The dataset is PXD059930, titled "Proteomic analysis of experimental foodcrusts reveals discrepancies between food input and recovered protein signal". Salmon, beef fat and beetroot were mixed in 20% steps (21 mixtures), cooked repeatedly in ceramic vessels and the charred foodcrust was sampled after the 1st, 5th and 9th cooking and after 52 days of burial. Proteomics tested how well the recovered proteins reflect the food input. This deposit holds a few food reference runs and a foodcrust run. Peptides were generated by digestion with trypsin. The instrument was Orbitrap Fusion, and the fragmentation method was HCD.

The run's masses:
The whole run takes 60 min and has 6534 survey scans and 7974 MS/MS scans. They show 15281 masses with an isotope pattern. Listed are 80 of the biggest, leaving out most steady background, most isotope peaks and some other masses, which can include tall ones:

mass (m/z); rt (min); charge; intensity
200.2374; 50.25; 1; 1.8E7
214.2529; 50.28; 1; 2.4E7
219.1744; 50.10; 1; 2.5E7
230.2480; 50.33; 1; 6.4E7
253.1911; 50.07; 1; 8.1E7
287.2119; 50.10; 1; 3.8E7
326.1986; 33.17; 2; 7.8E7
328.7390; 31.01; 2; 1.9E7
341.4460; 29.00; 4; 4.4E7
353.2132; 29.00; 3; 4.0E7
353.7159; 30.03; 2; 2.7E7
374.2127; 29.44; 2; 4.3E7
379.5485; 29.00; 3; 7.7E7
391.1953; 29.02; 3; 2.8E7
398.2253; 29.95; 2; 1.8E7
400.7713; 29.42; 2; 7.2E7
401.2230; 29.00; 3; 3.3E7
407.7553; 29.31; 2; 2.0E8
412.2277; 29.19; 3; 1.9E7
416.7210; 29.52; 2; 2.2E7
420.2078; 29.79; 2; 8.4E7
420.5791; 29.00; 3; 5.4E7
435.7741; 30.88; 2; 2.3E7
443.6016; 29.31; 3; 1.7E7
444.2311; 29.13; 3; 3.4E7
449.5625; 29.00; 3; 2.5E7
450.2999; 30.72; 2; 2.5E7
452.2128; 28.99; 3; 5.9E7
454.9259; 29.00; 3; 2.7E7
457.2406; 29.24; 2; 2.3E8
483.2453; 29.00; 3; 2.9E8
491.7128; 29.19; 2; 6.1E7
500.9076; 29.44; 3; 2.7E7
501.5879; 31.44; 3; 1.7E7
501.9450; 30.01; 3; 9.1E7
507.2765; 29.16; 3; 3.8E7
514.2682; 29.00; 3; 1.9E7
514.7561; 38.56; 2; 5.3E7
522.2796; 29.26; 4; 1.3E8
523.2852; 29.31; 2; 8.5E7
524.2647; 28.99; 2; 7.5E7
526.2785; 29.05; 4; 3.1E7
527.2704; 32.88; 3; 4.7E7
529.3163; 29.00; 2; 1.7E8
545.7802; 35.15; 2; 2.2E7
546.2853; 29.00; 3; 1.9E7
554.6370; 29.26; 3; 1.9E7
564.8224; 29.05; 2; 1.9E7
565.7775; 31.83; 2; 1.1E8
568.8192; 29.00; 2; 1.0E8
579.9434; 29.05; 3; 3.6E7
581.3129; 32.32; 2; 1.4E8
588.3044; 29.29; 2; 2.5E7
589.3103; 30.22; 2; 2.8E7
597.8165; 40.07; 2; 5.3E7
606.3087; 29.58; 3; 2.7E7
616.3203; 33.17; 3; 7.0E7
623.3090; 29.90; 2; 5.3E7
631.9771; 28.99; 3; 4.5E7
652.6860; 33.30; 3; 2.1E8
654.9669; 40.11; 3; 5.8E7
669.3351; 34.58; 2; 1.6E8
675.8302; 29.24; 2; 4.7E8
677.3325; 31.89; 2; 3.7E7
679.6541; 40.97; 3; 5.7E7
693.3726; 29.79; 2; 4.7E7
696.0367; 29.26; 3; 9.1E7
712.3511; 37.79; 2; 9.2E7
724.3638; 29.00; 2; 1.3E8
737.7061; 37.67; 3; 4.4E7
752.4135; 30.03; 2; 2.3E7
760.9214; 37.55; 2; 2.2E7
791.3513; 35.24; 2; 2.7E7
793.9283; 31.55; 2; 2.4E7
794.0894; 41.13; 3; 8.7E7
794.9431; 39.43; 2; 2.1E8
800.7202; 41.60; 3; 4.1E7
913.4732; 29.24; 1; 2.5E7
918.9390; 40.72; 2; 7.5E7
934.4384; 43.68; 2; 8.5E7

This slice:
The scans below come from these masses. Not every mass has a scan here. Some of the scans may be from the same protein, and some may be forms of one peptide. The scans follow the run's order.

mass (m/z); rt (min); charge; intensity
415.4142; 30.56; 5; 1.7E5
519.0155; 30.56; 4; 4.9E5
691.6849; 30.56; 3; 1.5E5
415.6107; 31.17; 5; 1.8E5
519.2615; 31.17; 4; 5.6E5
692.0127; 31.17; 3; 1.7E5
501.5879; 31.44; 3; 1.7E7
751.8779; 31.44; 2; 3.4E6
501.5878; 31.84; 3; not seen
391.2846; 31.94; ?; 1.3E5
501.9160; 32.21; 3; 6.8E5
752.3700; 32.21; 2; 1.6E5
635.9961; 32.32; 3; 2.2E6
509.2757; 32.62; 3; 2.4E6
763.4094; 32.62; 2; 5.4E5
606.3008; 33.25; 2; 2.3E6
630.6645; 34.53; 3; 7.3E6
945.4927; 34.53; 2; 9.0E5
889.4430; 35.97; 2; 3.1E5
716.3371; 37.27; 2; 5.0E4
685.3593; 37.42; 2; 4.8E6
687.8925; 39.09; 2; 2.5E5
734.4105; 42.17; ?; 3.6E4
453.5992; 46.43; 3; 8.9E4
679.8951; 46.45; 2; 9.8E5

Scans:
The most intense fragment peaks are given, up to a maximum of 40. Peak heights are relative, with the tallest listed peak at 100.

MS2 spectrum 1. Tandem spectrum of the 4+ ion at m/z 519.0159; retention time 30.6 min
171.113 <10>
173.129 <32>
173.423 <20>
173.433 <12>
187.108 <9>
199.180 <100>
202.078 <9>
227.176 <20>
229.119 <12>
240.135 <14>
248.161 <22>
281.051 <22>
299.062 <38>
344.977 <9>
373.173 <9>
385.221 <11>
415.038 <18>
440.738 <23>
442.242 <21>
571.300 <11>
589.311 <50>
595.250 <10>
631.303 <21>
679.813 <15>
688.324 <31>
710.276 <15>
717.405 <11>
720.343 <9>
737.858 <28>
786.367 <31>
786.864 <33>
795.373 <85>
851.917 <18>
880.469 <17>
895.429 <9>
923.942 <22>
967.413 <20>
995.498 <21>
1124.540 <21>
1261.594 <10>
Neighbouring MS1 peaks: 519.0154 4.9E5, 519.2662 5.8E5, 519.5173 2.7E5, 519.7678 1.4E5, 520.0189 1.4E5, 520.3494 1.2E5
First choice: LLGSIDVNHEDYKFGHTK
Reliability: 99%
Other contenders: nothing close
Identified fragments:
mz,ion
171.11,int. LG
199.18,a2+
227.18,b2+
229.12,int. ID
248.16,y2+
373.17,int. GSID
385.22,y3+
440.74,y7++
442.24,y4+
571.30,y5-H2O+
589.31,y5+
631.30,y10++
679.81,y11-NH3++
688.32,y11++
717.41,y6+
737.86,y12++
786.37,y13-H2O++
786.86,y13-NH3++
795.37,y13++
851.92,y14++
880.47,y7+
895.43,y15++
923.94,y16++
995.50,y8+
1124.54,y9+
1261.59,y10+

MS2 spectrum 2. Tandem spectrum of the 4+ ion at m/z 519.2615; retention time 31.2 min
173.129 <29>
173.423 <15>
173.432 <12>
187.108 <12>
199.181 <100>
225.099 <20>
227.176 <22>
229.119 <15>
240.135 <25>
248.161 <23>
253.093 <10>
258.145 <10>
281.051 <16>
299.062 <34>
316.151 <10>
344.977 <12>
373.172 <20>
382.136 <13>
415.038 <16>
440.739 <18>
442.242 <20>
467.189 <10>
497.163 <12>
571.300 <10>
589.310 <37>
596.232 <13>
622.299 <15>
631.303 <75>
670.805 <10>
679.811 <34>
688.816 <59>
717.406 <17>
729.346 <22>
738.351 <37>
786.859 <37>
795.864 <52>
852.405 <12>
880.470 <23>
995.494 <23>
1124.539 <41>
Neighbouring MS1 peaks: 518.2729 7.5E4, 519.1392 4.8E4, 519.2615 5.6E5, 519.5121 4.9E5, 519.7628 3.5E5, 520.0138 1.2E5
Against scan 1, the neutral mass is about 0.98 Da heavier. The peaks in common include scan 1's y4+, y5+, y6+, y7+, y7++, y8+, y9+ and y10++. Shifted by that mass, divided by the ion's charge: that scan's y11++ to 688.82, y12++ to 738.35, y13++ to 795.86, y14++ to 852.41.
First choice: LLGSIDVN(+0.98)HEDYKFGHTK
Reliability: 99%
Other contenders: nothing close
Identified fragments:
mz,ion
199.18,a2+
225.10,int. N(+0.98)H-CO
227.18,b2+
229.12,int. ID
240.14,int. LGS-H2O
248.16,y2+
253.09,int. N(+0.98)H
258.15,int. LGS
316.15,int. SID
373.17,int. GSID
382.14,int. N(+0.98)HE
440.74,y7++
442.24,y4+
467.19,int. DVN(+0.98)H
497.16,int. N(+0.98)HED
571.30,y5-H2O+
589.31,y5+
622.30,y10-H2O++
631.30,y10++
670.81,b12-NH3++
679.81,y11-H2O++
688.82,y11++
717.41,y6+
729.35,y12-H2O++
738.35,y12++
786.86,y13-H2O++
795.86,y13++
852.41,y14++
880.47,y7+
995.49,y8+
1124.54,y9+

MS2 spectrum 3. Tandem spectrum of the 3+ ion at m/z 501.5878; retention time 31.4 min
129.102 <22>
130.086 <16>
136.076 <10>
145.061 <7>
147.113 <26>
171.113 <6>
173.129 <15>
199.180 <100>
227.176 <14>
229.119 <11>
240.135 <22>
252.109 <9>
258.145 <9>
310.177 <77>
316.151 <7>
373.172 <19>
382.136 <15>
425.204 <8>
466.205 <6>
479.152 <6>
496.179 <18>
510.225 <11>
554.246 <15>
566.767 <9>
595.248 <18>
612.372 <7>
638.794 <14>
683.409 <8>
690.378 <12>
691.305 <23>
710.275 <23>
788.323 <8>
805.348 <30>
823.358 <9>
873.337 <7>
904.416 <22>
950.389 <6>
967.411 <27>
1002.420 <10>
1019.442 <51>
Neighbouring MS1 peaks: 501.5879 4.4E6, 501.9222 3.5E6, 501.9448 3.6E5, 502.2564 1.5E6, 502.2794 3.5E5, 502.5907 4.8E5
Against scan 1, the neutral mass is about 570.29 Da lighter. Shared peaks include that scan's b2+. Shifted by that mass: scan 1's y6+ to 147.11 (y1+ here), y7+ to 310.18 (y2+ here), y8+ to 425.20 (y3+ here), y9+ to 554.25 (y4+ here), y10+ to 691.31 (y5+ here).
First choice: LLGSIDVNHEDYK
Reliability: 99%
Other contenders: nothing close
Identified fragments:
mz,ion
129.10,y1-H2O+
130.09,y1-NH3+
136.08,imm Y
145.06,int. GS
147.11,y1+
171.11,int. LG
199.18,a2+
227.18,b2+
229.12,int. ID
240.14,int. LGS-H2O
252.11,int. NH
258.15,int. LGS
310.18,y2+
316.15,int. SID
373.17,int. GSID
382.14,int. HED
425.20,y3+
466.21,int. DVNH
496.18,int. NHED
510.23,y8++
554.25,y4+
566.77,y9++
638.79,y11++
691.31,y5+
788.32,y6-NH3+
805.35,y6+
904.42,y7+
1002.42,y8-NH3+
1019.44,y8+

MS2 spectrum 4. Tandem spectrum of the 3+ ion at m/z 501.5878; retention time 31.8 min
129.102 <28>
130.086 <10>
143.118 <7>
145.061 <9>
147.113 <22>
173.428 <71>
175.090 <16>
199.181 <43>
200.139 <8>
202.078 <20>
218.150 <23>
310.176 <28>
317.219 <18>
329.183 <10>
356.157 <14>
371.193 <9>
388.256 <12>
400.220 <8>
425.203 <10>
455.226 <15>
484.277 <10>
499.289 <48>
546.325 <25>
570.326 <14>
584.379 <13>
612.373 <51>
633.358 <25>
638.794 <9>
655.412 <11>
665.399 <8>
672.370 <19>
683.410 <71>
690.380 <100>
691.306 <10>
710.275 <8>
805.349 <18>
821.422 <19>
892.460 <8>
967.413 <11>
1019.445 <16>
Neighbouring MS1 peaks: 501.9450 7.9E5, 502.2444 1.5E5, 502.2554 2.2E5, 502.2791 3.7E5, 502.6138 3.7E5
Same precursor as scan 3 and at about the same time. Shared peaks include that scan's y1+, y2+, y3+, y5+, y6+, y8+ and y11++.
First choice: LLGSIDVNHEDYK
Reliability: 99%
Other contenders: nothing close
Identified fragments:
mz,ion
129.10,y1-H2O+
130.09,y1-NH3+
147.11,y1+
199.18,a2+
310.18,y2+
425.20,y3+
638.79,y11++
691.31,y5+
805.35,y6+
1019.45,y8+
Likely interfering peptide: KAEIGIAMGSGTAVAK/3 at m/z 501.94, with b2+ 200.14, y2+ 218.15, y3+ 317.22, b3+ 329.18, y4+ 388.26, b5+ 499.29, y6+ 546.33, b6+ 612.37, y7+ 633.36, b7+ 683.41, y8+ 690.38, y9+ 821.42, y10+ 892.46

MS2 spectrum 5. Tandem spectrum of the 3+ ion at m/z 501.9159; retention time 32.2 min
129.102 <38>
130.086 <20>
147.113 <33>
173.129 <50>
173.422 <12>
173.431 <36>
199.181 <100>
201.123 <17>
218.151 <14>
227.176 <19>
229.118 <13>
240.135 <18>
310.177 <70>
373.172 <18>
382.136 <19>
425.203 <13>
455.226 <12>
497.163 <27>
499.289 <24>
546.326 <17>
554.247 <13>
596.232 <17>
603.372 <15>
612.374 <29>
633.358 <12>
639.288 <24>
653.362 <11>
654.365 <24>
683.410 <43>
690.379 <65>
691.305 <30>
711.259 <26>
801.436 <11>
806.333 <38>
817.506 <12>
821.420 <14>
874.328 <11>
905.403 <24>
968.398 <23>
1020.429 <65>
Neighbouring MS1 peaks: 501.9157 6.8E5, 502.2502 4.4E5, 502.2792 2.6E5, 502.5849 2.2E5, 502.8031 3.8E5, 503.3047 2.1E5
Against scan 3, this peptide measures about 0.98 Da heavier. Shared peaks include scan 3's b2+, y1+, y2+, y3+, y4+ and y5+. Moved by the same mass, divided by the ion's charge: that scan's y6+ to 806.33, y7+ to 905.40, y8+ to 1020.43, y11++ to 639.29.
First choice: LLGSIDVN(+0.98)HEDYK
Reliability: 99%
Other contenders: nothing close
Identified fragments:
mz,ion
129.10,y1-H2O+
130.09,y1-NH3+
147.11,y1+
173.13,int. SI-CO
199.18,a2+
201.12,int. SI
227.18,b2+
229.12,int. ID
310.18,y2+
373.17,int. GSID
382.14,int. N(+0.98)HE
425.20,y3+
497.16,int. N(+0.98)HED
554.25,y4+
639.29,y11++
691.31,y5+
806.33,y6+
905.40,y7+
1020.43,y8+

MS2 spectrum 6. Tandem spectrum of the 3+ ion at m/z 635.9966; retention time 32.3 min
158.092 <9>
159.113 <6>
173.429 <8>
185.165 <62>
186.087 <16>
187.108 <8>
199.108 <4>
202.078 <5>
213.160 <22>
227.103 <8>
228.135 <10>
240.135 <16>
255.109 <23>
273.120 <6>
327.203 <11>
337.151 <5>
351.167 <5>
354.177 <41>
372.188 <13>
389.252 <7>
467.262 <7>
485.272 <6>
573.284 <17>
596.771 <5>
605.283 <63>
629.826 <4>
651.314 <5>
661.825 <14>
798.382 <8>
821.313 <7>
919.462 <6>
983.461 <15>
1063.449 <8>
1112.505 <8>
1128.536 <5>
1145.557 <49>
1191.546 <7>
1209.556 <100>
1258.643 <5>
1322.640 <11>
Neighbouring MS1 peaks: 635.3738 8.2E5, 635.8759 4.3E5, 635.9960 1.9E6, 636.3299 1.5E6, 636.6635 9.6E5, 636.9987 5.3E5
First choice: VLNASVIPEGQFM(+15.99)DNKK
Reliability: 99%
Other contenders: nothing close
Identified fragments:
mz,ion
158.09,int. NA-CO
159.11,int. SV-CO
185.17,a2+
186.09,int. NA
187.11,int. SV
199.11,int. PE-CO
213.16,b2+
227.10,int. PE
228.14,int. LN
255.11,int. NAS-H2O
273.12,int. NAS
327.20,b3+
372.19,int. NASV
389.25,y3+
467.26,b5-H2O+
485.27,b5+
573.28,y10-CH4SO++
596.77,y10-NH3++
605.28,y10++
629.83,y11-CH4SO++
651.31,y5+
661.83,y11++
798.38,y6+
919.46,y8-CH4SO+
983.46,y8+
1112.51,y9+
1145.56,y10-CH4SO+
1191.55,y10-H2O+
1209.56,y10+
1258.64,y11-CH4SO+
1322.64,y11+

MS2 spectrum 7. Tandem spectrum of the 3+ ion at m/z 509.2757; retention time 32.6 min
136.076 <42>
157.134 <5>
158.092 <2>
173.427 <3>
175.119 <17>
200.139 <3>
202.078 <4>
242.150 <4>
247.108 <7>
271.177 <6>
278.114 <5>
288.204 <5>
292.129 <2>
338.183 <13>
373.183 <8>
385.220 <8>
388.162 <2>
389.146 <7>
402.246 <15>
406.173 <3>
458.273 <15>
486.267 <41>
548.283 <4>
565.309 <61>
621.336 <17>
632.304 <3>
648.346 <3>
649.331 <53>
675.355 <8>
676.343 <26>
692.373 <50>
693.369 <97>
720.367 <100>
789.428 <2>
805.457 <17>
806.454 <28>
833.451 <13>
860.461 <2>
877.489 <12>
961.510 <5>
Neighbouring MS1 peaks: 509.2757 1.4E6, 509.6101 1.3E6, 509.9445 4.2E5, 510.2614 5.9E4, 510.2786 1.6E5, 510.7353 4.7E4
First choice: RESIYAIQYNIR
Reliability: 99%
Other contenders: nothing close
Identified fragments:
mz,ion
136.08,imm Y
158.09,y1-NH3+
175.12,y1+
242.15,int. IQ
271.18,y2-NH3+
278.11,int. YN
288.20,y2+
292.13,int. QY
373.18,b3+
385.22,y3-NH3+
402.25,y3+
406.17,int. QYN
458.27,a4+
486.27,b4+
548.28,y4-NH3+
565.31,y4+
621.34,a5+
632.30,b5-NH3+
649.33,b5+
692.37,a6+
693.37,y5+
720.37,b6+
789.43,y6-NH3+
805.46,a7+
806.45,y6+
833.45,b7+
860.46,y7-NH3+
877.49,y7+
961.51,b8+

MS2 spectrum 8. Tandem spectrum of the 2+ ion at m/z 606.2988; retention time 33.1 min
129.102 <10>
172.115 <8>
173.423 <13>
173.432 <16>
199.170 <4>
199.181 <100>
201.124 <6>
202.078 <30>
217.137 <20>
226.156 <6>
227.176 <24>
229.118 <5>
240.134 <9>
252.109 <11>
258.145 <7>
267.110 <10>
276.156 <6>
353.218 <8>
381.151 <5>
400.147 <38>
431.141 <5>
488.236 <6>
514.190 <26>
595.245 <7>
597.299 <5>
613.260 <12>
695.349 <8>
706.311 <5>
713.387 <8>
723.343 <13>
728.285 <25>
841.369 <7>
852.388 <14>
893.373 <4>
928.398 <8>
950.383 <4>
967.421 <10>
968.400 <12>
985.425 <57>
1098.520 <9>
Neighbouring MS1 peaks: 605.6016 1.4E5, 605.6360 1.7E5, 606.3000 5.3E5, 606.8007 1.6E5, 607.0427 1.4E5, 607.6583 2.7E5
Compared with scan 3, the neutral mass is about 291.16 Da lighter. The peaks in common include scan 3's b2+. Shifted by that mass: that scan's y5+ to 400.15 (y3+ here), y6+ to 514.19 (y4+ here), y7+ to 613.26 (y5+ here), y8+ to 728.29 (y6+ here).
First choice: LLGSIDVNHED
Reliability: 99%
Other contenders: nothing close
Identified fragments:
mz,ion
199.18,a2+
201.12,int. SI
227.18,b2+
229.12,int. ID
240.13,int. LGS-H2O
252.11,int. NH
258.15,int. LGS
267.11,int. HE
353.22,b4-H2O+
381.15,int. NHE
400.15,y3+
514.19,y4+
595.25,y5-H2O+
597.30,p-H2O++
613.26,y5+
728.29,y6+
841.37,y7+
928.40,y8+
967.42,y9-H2O+
968.40,y9-NH3+
985.43,y9+

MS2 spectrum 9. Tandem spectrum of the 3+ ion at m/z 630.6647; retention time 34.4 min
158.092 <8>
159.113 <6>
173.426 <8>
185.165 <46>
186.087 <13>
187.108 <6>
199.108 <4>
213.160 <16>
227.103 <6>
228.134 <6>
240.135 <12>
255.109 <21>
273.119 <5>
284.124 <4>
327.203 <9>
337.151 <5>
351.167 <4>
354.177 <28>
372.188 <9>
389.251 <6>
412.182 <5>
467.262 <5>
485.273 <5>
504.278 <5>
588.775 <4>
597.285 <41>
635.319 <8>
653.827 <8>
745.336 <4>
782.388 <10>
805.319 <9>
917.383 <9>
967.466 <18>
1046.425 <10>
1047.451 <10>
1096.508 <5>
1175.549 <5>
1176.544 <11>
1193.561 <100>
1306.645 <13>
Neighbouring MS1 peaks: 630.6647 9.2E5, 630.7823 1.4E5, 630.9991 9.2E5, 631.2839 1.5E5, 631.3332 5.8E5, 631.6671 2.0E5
Against scan 6, the neutral mass is about 16.00 Da lighter. The peaks in common include scan 6's b2+, b3+, b5+ and y3+. Moved by the same mass: that scan's y5+ to 635.32, y6+ to 782.39, y8+ to 967.47, y9+ to 1096.51, y10+ to 1193.56.
First choice: VLNASVIPEGQFMDNKK
Reliability: 99%
Other contenders: nothing close
Identified fragments:
mz,ion
158.09,int. NA-CO
159.11,int. SV-CO
185.17,a2+
186.09,int. NA
187.11,int. SV
199.11,int. PE-CO
213.16,b2+
227.10,int. PE
228.13,int. LN
255.11,int. NAS-H2O
273.12,int. NAS
284.12,int. PEG
327.20,b3+
372.19,int. NASV
389.25,y3+
412.18,int. PEGQ
467.26,b5-H2O+
485.27,b5+
504.28,y4+
588.78,y10-NH3++
597.29,y10++
635.32,y5+
653.83,y11++
782.39,y6+
967.47,y8+
1096.51,y9+
1175.55,y10-H2O+
1176.54,y10-NH3+
1193.56,y10+
1306.65,y11+

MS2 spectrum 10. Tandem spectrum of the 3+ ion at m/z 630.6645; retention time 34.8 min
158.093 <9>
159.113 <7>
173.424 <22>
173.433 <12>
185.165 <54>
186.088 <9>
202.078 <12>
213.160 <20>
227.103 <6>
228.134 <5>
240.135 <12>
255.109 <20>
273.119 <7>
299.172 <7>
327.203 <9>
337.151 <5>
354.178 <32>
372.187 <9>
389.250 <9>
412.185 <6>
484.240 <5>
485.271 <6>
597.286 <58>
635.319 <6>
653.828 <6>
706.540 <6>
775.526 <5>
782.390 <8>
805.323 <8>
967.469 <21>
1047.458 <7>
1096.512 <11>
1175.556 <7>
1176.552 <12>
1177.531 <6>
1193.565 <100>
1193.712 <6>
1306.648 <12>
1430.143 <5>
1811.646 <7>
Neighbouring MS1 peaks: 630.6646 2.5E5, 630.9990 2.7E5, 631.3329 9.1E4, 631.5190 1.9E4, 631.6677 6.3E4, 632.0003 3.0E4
Same precursor as scan 9 and at about the same time. The peaks in common include that scan's y5+, y6+, y8+, y9+, y10+, y10++, y11+ and y11++.
First choice: VLNASVIPEGQFMDNKK
Reliability: 99%
Other contenders: nothing close
Identified fragments:
mz,ion
158.09,int. NA-CO
185.17,a2+
186.09,int. NA
213.16,b2+
227.10,int. PE
228.13,int. LN
255.11,int. NAS-H2O
273.12,int. NAS
299.17,int. LNA
327.20,b3+
372.19,int. NASV
389.25,y3+
412.19,int. PEGQ
484.24,y8++
485.27,b5+
597.29,y10++
635.32,y5+
653.83,y11++
782.39,y6+
967.47,y8+
1096.51,y9+
1175.56,y10-H2O+
1193.57,y10+
1306.65,y11+

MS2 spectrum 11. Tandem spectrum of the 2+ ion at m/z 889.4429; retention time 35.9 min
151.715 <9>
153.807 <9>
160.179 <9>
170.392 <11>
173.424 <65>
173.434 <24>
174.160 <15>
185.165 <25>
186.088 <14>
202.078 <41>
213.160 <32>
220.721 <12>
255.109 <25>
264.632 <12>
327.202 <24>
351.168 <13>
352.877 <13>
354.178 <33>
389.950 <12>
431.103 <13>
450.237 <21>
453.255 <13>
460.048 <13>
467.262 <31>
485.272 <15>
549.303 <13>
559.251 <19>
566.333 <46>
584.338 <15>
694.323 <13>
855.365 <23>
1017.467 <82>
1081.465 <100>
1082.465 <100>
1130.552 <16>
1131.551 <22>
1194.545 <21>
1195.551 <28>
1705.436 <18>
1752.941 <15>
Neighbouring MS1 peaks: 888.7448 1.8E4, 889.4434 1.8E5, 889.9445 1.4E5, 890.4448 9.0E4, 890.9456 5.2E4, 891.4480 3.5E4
Against scan 6, the neutral mass is about 128.10 Da lighter. Shared peaks include that scan's b2+, b3+ and b5+. Shifted by that mass: scan 6's y8+ to 855.37 (y7+ here), y10+ to 1081.47 (y9+ here), y11+ to 1194.55 (y10+ here).
First choice: VLNASVIPEGQFM(+15.99)DNK
Reliability: 90%
Other contenders: nothing close
Identified fragments:
mz,ion
185.17,a2+
213.16,b2+
327.20,b3+
467.26,b5-H2O+
485.27,b5+
559.25,int. PEGQF
566.33,b6-H2O+
584.34,b6+
855.37,y7+
1017.47,y9-CH4SO+
1081.47,y9+
1082.47,y9+ isotope
1130.55,y10-CH4SO+
1131.55,y10-CH4SO+ isotope
1194.55,y10+
1195.55,y10+ isotope

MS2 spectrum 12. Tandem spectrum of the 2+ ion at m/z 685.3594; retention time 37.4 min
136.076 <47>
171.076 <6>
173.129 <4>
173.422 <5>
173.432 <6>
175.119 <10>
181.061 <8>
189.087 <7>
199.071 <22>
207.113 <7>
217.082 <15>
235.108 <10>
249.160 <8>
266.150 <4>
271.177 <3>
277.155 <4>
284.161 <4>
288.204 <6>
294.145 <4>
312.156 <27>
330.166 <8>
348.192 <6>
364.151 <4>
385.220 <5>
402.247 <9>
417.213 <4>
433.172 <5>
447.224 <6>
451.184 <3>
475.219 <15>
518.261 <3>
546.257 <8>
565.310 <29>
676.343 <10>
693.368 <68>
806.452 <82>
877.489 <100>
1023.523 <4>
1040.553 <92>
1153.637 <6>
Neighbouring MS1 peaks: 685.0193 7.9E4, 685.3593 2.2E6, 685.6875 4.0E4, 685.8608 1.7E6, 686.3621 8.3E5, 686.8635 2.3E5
Compared with scan 7, this peptide measures about 156.10 Da lighter. Shared peaks include scan 7's y1+, y2+, y3+, y4+, y5+, y6+ and y7+. Moved by the same mass: scan 7's b3+ to 217.08 (b2+ here), b4+ to 330.17 (b3+ here).
First choice: ESIYAIQYNIR
Reliability: 99%
Other contenders: nothing close
Identified fragments:
mz,ion
136.08,imm Y
175.12,y1+
189.09,a2+
199.07,b2-H2O+
207.11,int. YA-CO
217.08,b2+
235.11,int. YA
249.16,int. IY-CO
271.18,y2-NH3+
277.16,int. IY
288.20,y2+
312.16,b3-H2O+
330.17,b3+
348.19,int. IYA
385.22,y3-NH3+
402.25,y3+
475.22,b4-H2O+
546.26,b5-H2O+
565.31,y4+
693.37,y5+
806.45,y6+
877.49,y7+
1023.52,y8-NH3+
1040.55,y8+
1153.64,y9+

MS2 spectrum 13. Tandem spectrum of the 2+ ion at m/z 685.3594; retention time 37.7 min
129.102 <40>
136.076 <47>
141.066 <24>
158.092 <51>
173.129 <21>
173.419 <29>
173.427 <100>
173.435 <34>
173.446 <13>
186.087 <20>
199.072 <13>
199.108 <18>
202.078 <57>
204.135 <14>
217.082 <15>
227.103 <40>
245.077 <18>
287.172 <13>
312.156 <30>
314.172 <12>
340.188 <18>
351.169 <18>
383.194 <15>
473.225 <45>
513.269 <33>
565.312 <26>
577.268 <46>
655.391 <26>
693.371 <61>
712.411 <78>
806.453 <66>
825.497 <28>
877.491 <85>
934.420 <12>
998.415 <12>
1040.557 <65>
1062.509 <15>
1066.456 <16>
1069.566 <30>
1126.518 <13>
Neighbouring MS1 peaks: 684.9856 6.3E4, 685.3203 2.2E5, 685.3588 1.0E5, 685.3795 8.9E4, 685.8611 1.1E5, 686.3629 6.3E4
Same precursor as scan 12 and at about the same time. Recurring here: scan 12's b2+, y4+, y5+, y6+, y7+ and y8+.
First choice: ESIYAIQYNIR
Reliability: 98%
Other contenders: nothing close
Identified fragments:
mz,ion
136.08,imm Y
158.09,y1-NH3+
199.07,b2-H2O+
217.08,b2+
312.16,b3-H2O+
565.31,y4+
693.37,y5+
806.45,y6+
877.49,y7+
1040.56,y8+
Likely interfering peptide: NAEDAIEALKEYEPEM(+15.99)GK/3 at m/z 684.99, with b2+ 186.09, y2+ 204.14, y3+ 351.17, y5+ 577.27, y8+ 998.42, y9+ 1126.52

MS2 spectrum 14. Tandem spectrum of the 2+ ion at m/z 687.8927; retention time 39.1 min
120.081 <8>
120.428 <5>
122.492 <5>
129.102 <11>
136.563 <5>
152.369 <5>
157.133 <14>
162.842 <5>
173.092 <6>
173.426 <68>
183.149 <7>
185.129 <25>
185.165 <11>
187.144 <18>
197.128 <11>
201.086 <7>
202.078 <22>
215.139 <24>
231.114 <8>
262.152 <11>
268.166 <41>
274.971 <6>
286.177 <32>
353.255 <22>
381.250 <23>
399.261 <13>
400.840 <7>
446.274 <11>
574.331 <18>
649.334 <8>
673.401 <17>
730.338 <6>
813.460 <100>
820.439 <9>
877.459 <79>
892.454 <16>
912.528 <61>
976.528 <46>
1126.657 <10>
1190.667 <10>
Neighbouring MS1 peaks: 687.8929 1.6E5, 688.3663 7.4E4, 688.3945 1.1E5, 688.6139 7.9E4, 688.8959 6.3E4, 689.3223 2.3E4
First choice: LATLVGM(+15.99)VQALSR
Reliability: 99%
Other contenders: nothing close
Identified fragments:
mz,ion
157.13,a2+
173.09,int. AT
185.13,b2+
187.14,int. TL-CO
197.13,int. TL-H2O
215.14,int. TL
262.15,y2+
268.17,b3-H2O+
286.18,b3+
381.25,b4-H2O+
399.26,b4+
446.27,y4+
574.33,y5+
673.40,y6+
813.46,y8-CH4SO+
820.44,y7+
877.46,y8+
912.53,y9-CH4SO+
976.53,y9+
1126.66,y11-CH4SO+
1190.67,y11+

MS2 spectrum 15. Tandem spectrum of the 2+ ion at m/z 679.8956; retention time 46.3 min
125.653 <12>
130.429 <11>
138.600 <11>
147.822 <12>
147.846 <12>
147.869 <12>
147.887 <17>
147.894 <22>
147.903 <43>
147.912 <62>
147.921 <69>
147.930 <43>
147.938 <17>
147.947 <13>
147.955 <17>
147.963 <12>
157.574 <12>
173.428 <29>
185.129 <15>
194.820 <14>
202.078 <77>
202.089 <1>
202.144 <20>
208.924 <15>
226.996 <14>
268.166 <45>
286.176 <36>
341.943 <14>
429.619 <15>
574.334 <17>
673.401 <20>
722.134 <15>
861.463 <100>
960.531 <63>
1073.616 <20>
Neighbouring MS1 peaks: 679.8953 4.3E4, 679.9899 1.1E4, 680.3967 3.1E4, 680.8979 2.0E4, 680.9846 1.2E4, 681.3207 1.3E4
Relative to scan 14, this peptide measures about 15.99 Da lighter. The peaks in common include that scan's b2+, b3+, y5+ and y6+. Shifted by that mass: that scan's y8+ to 861.46, y9+ to 960.53.
First choice: LATLVGMVQALSR
Reliability: 99%
Other contenders: nothing close
Identified fragments:
mz,ion
185.13,b2+
268.17,b3-H2O+
286.18,b3+
574.33,y5+
673.40,y6+
861.46,y8+
960.53,y9+
1073.62,y10+

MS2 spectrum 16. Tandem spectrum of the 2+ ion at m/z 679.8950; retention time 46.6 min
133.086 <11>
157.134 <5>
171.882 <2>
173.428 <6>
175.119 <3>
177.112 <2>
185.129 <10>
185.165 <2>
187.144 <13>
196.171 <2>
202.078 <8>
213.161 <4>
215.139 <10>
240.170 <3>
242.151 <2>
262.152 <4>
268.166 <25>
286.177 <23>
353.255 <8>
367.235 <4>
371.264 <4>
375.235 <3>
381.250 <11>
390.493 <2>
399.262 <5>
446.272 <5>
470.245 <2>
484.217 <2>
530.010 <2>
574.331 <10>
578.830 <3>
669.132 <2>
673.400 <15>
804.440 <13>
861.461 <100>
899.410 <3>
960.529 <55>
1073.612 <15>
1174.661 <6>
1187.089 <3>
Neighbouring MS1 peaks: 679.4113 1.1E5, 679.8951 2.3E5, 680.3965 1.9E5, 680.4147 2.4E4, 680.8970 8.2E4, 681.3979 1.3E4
Same precursor as scan 15 and at about the same time. Recurring here: that scan's b2+, b3+, y5+, y6+, y8+, y9+ and y10+.
First choice: LATLVGMVQALSR
Reliability: 99%
Other contenders: nothing close
Identified fragments:
mz,ion
157.13,a2+
175.12,y1+
185.13,b2+
185.17,int. LV-CO
187.14,int. TL-CO
213.16,int. LV
215.14,int. TL
262.15,y2+
268.17,b3-H2O+
286.18,b3+
371.26,a4+
375.24,y3+
381.25,b4-H2O+
399.26,b4+
446.27,y4+
574.33,y5+
578.83,y11-H2O++
673.40,y6+
804.44,y7+
861.46,y8+
960.53,y9+
1073.61,y10+
1174.66,y11+

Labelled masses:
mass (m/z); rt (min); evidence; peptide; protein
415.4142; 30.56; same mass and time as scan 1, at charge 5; LLGSIDVNHEDYKFGHTK; Myosin heavy chain, fast skeletal muscle (A0ABM3CJA1)
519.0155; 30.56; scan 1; LLGSIDVNHEDYKFGHTK; Myosin heavy chain, fast skeletal muscle (A0ABM3CJA1)
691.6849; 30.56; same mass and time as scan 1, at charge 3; LLGSIDVNHEDYKFGHTK; Myosin heavy chain, fast skeletal muscle (A0ABM3CJA1)
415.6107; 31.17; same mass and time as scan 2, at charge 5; LLGSIDVN(+0.98)HEDYKFGHTK; Myosin heavy chain, fast skeletal muscle (A0ABM3CJA1)
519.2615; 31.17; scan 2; LLGSIDVN(+0.98)HEDYKFGHTK; Myosin heavy chain, fast skeletal muscle (A0ABM3CJA1)
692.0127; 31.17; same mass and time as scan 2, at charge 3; LLGSIDVN(+0.98)HEDYKFGHTK; Myosin heavy chain, fast skeletal muscle (A0ABM3CJA1)
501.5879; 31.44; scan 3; LLGSIDVNHEDYK; Myosin heavy chain, fast skeletal muscle (A0ABM3CJA1)
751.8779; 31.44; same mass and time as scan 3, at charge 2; LLGSIDVNHEDYK; Myosin heavy chain, fast skeletal muscle (A0ABM3CJA1)
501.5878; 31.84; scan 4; LLGSIDVNHEDYK; Myosin heavy chain, fast skeletal muscle (A0ABM3CJA1)
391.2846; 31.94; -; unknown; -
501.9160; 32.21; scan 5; LLGSIDVN(+0.98)HEDYK; Myosin heavy chain, fast skeletal muscle (A0ABM3CJA1)
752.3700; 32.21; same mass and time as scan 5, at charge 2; LLGSIDVN(+0.98)HEDYK; Myosin heavy chain, fast skeletal muscle (A0ABM3CJA1)
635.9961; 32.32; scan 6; VLNASVIPEGQFM(+15.99)DNKK; Myosin heavy chain, fast skeletal muscle (A0ABM3CJA1)
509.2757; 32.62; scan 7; RESIYAIQYNIR; Myosin heavy chain, fast skeletal muscle (A0ABM3CJA1)
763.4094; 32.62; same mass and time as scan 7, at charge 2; RESIYAIQYNIR; Myosin heavy chain, fast skeletal muscle (A0ABM3CJA1)
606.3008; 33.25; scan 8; LLGSIDVNHED; Myosin heavy chain, fast skeletal muscle (A0ABM3CJA1)
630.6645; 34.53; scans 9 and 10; VLNASVIPEGQFMDNKK; Myosin heavy chain, fast skeletal muscle (A0ABM3CJA1)
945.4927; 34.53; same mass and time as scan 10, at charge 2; VLNASVIPEGQFMDNKK; Myosin heavy chain, fast skeletal muscle (A0ABM3CJA1)
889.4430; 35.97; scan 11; VLNASVIPEGQFM(+15.99)DNK; Myosin heavy chain, fast skeletal muscle (A0ABM3CJA1)
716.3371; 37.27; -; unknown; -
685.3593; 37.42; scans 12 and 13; ESIYAIQYNIR; Myosin heavy chain, fast skeletal muscle (A0ABM3CJA1)
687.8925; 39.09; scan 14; LATLVGM(+15.99)VQALSR; Myosin heavy chain, fast skeletal muscle (A0ABM3CJA1)
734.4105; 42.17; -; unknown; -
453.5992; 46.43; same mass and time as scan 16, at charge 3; LATLVGMVQALSR; Myosin heavy chain, fast skeletal muscle (A0ABM3CJA1)
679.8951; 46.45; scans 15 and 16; LATLVGMVQALSR; Myosin heavy chain, fast skeletal muscle (A0ABM3CJA1)

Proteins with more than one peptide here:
- Scans 1, 2, 3, 4, 5, 6, 7, 8, 9, 10, 11, 12, 13, 14, 15 and 16: 8 peptides of Myosin heavy chain, fast skeletal muscle (LOC106591213, A0ABM3CJA1, Salmo salar). These scans cover residues 726-742, 747-764, 783-795 and 810-821 of its 1937 residues.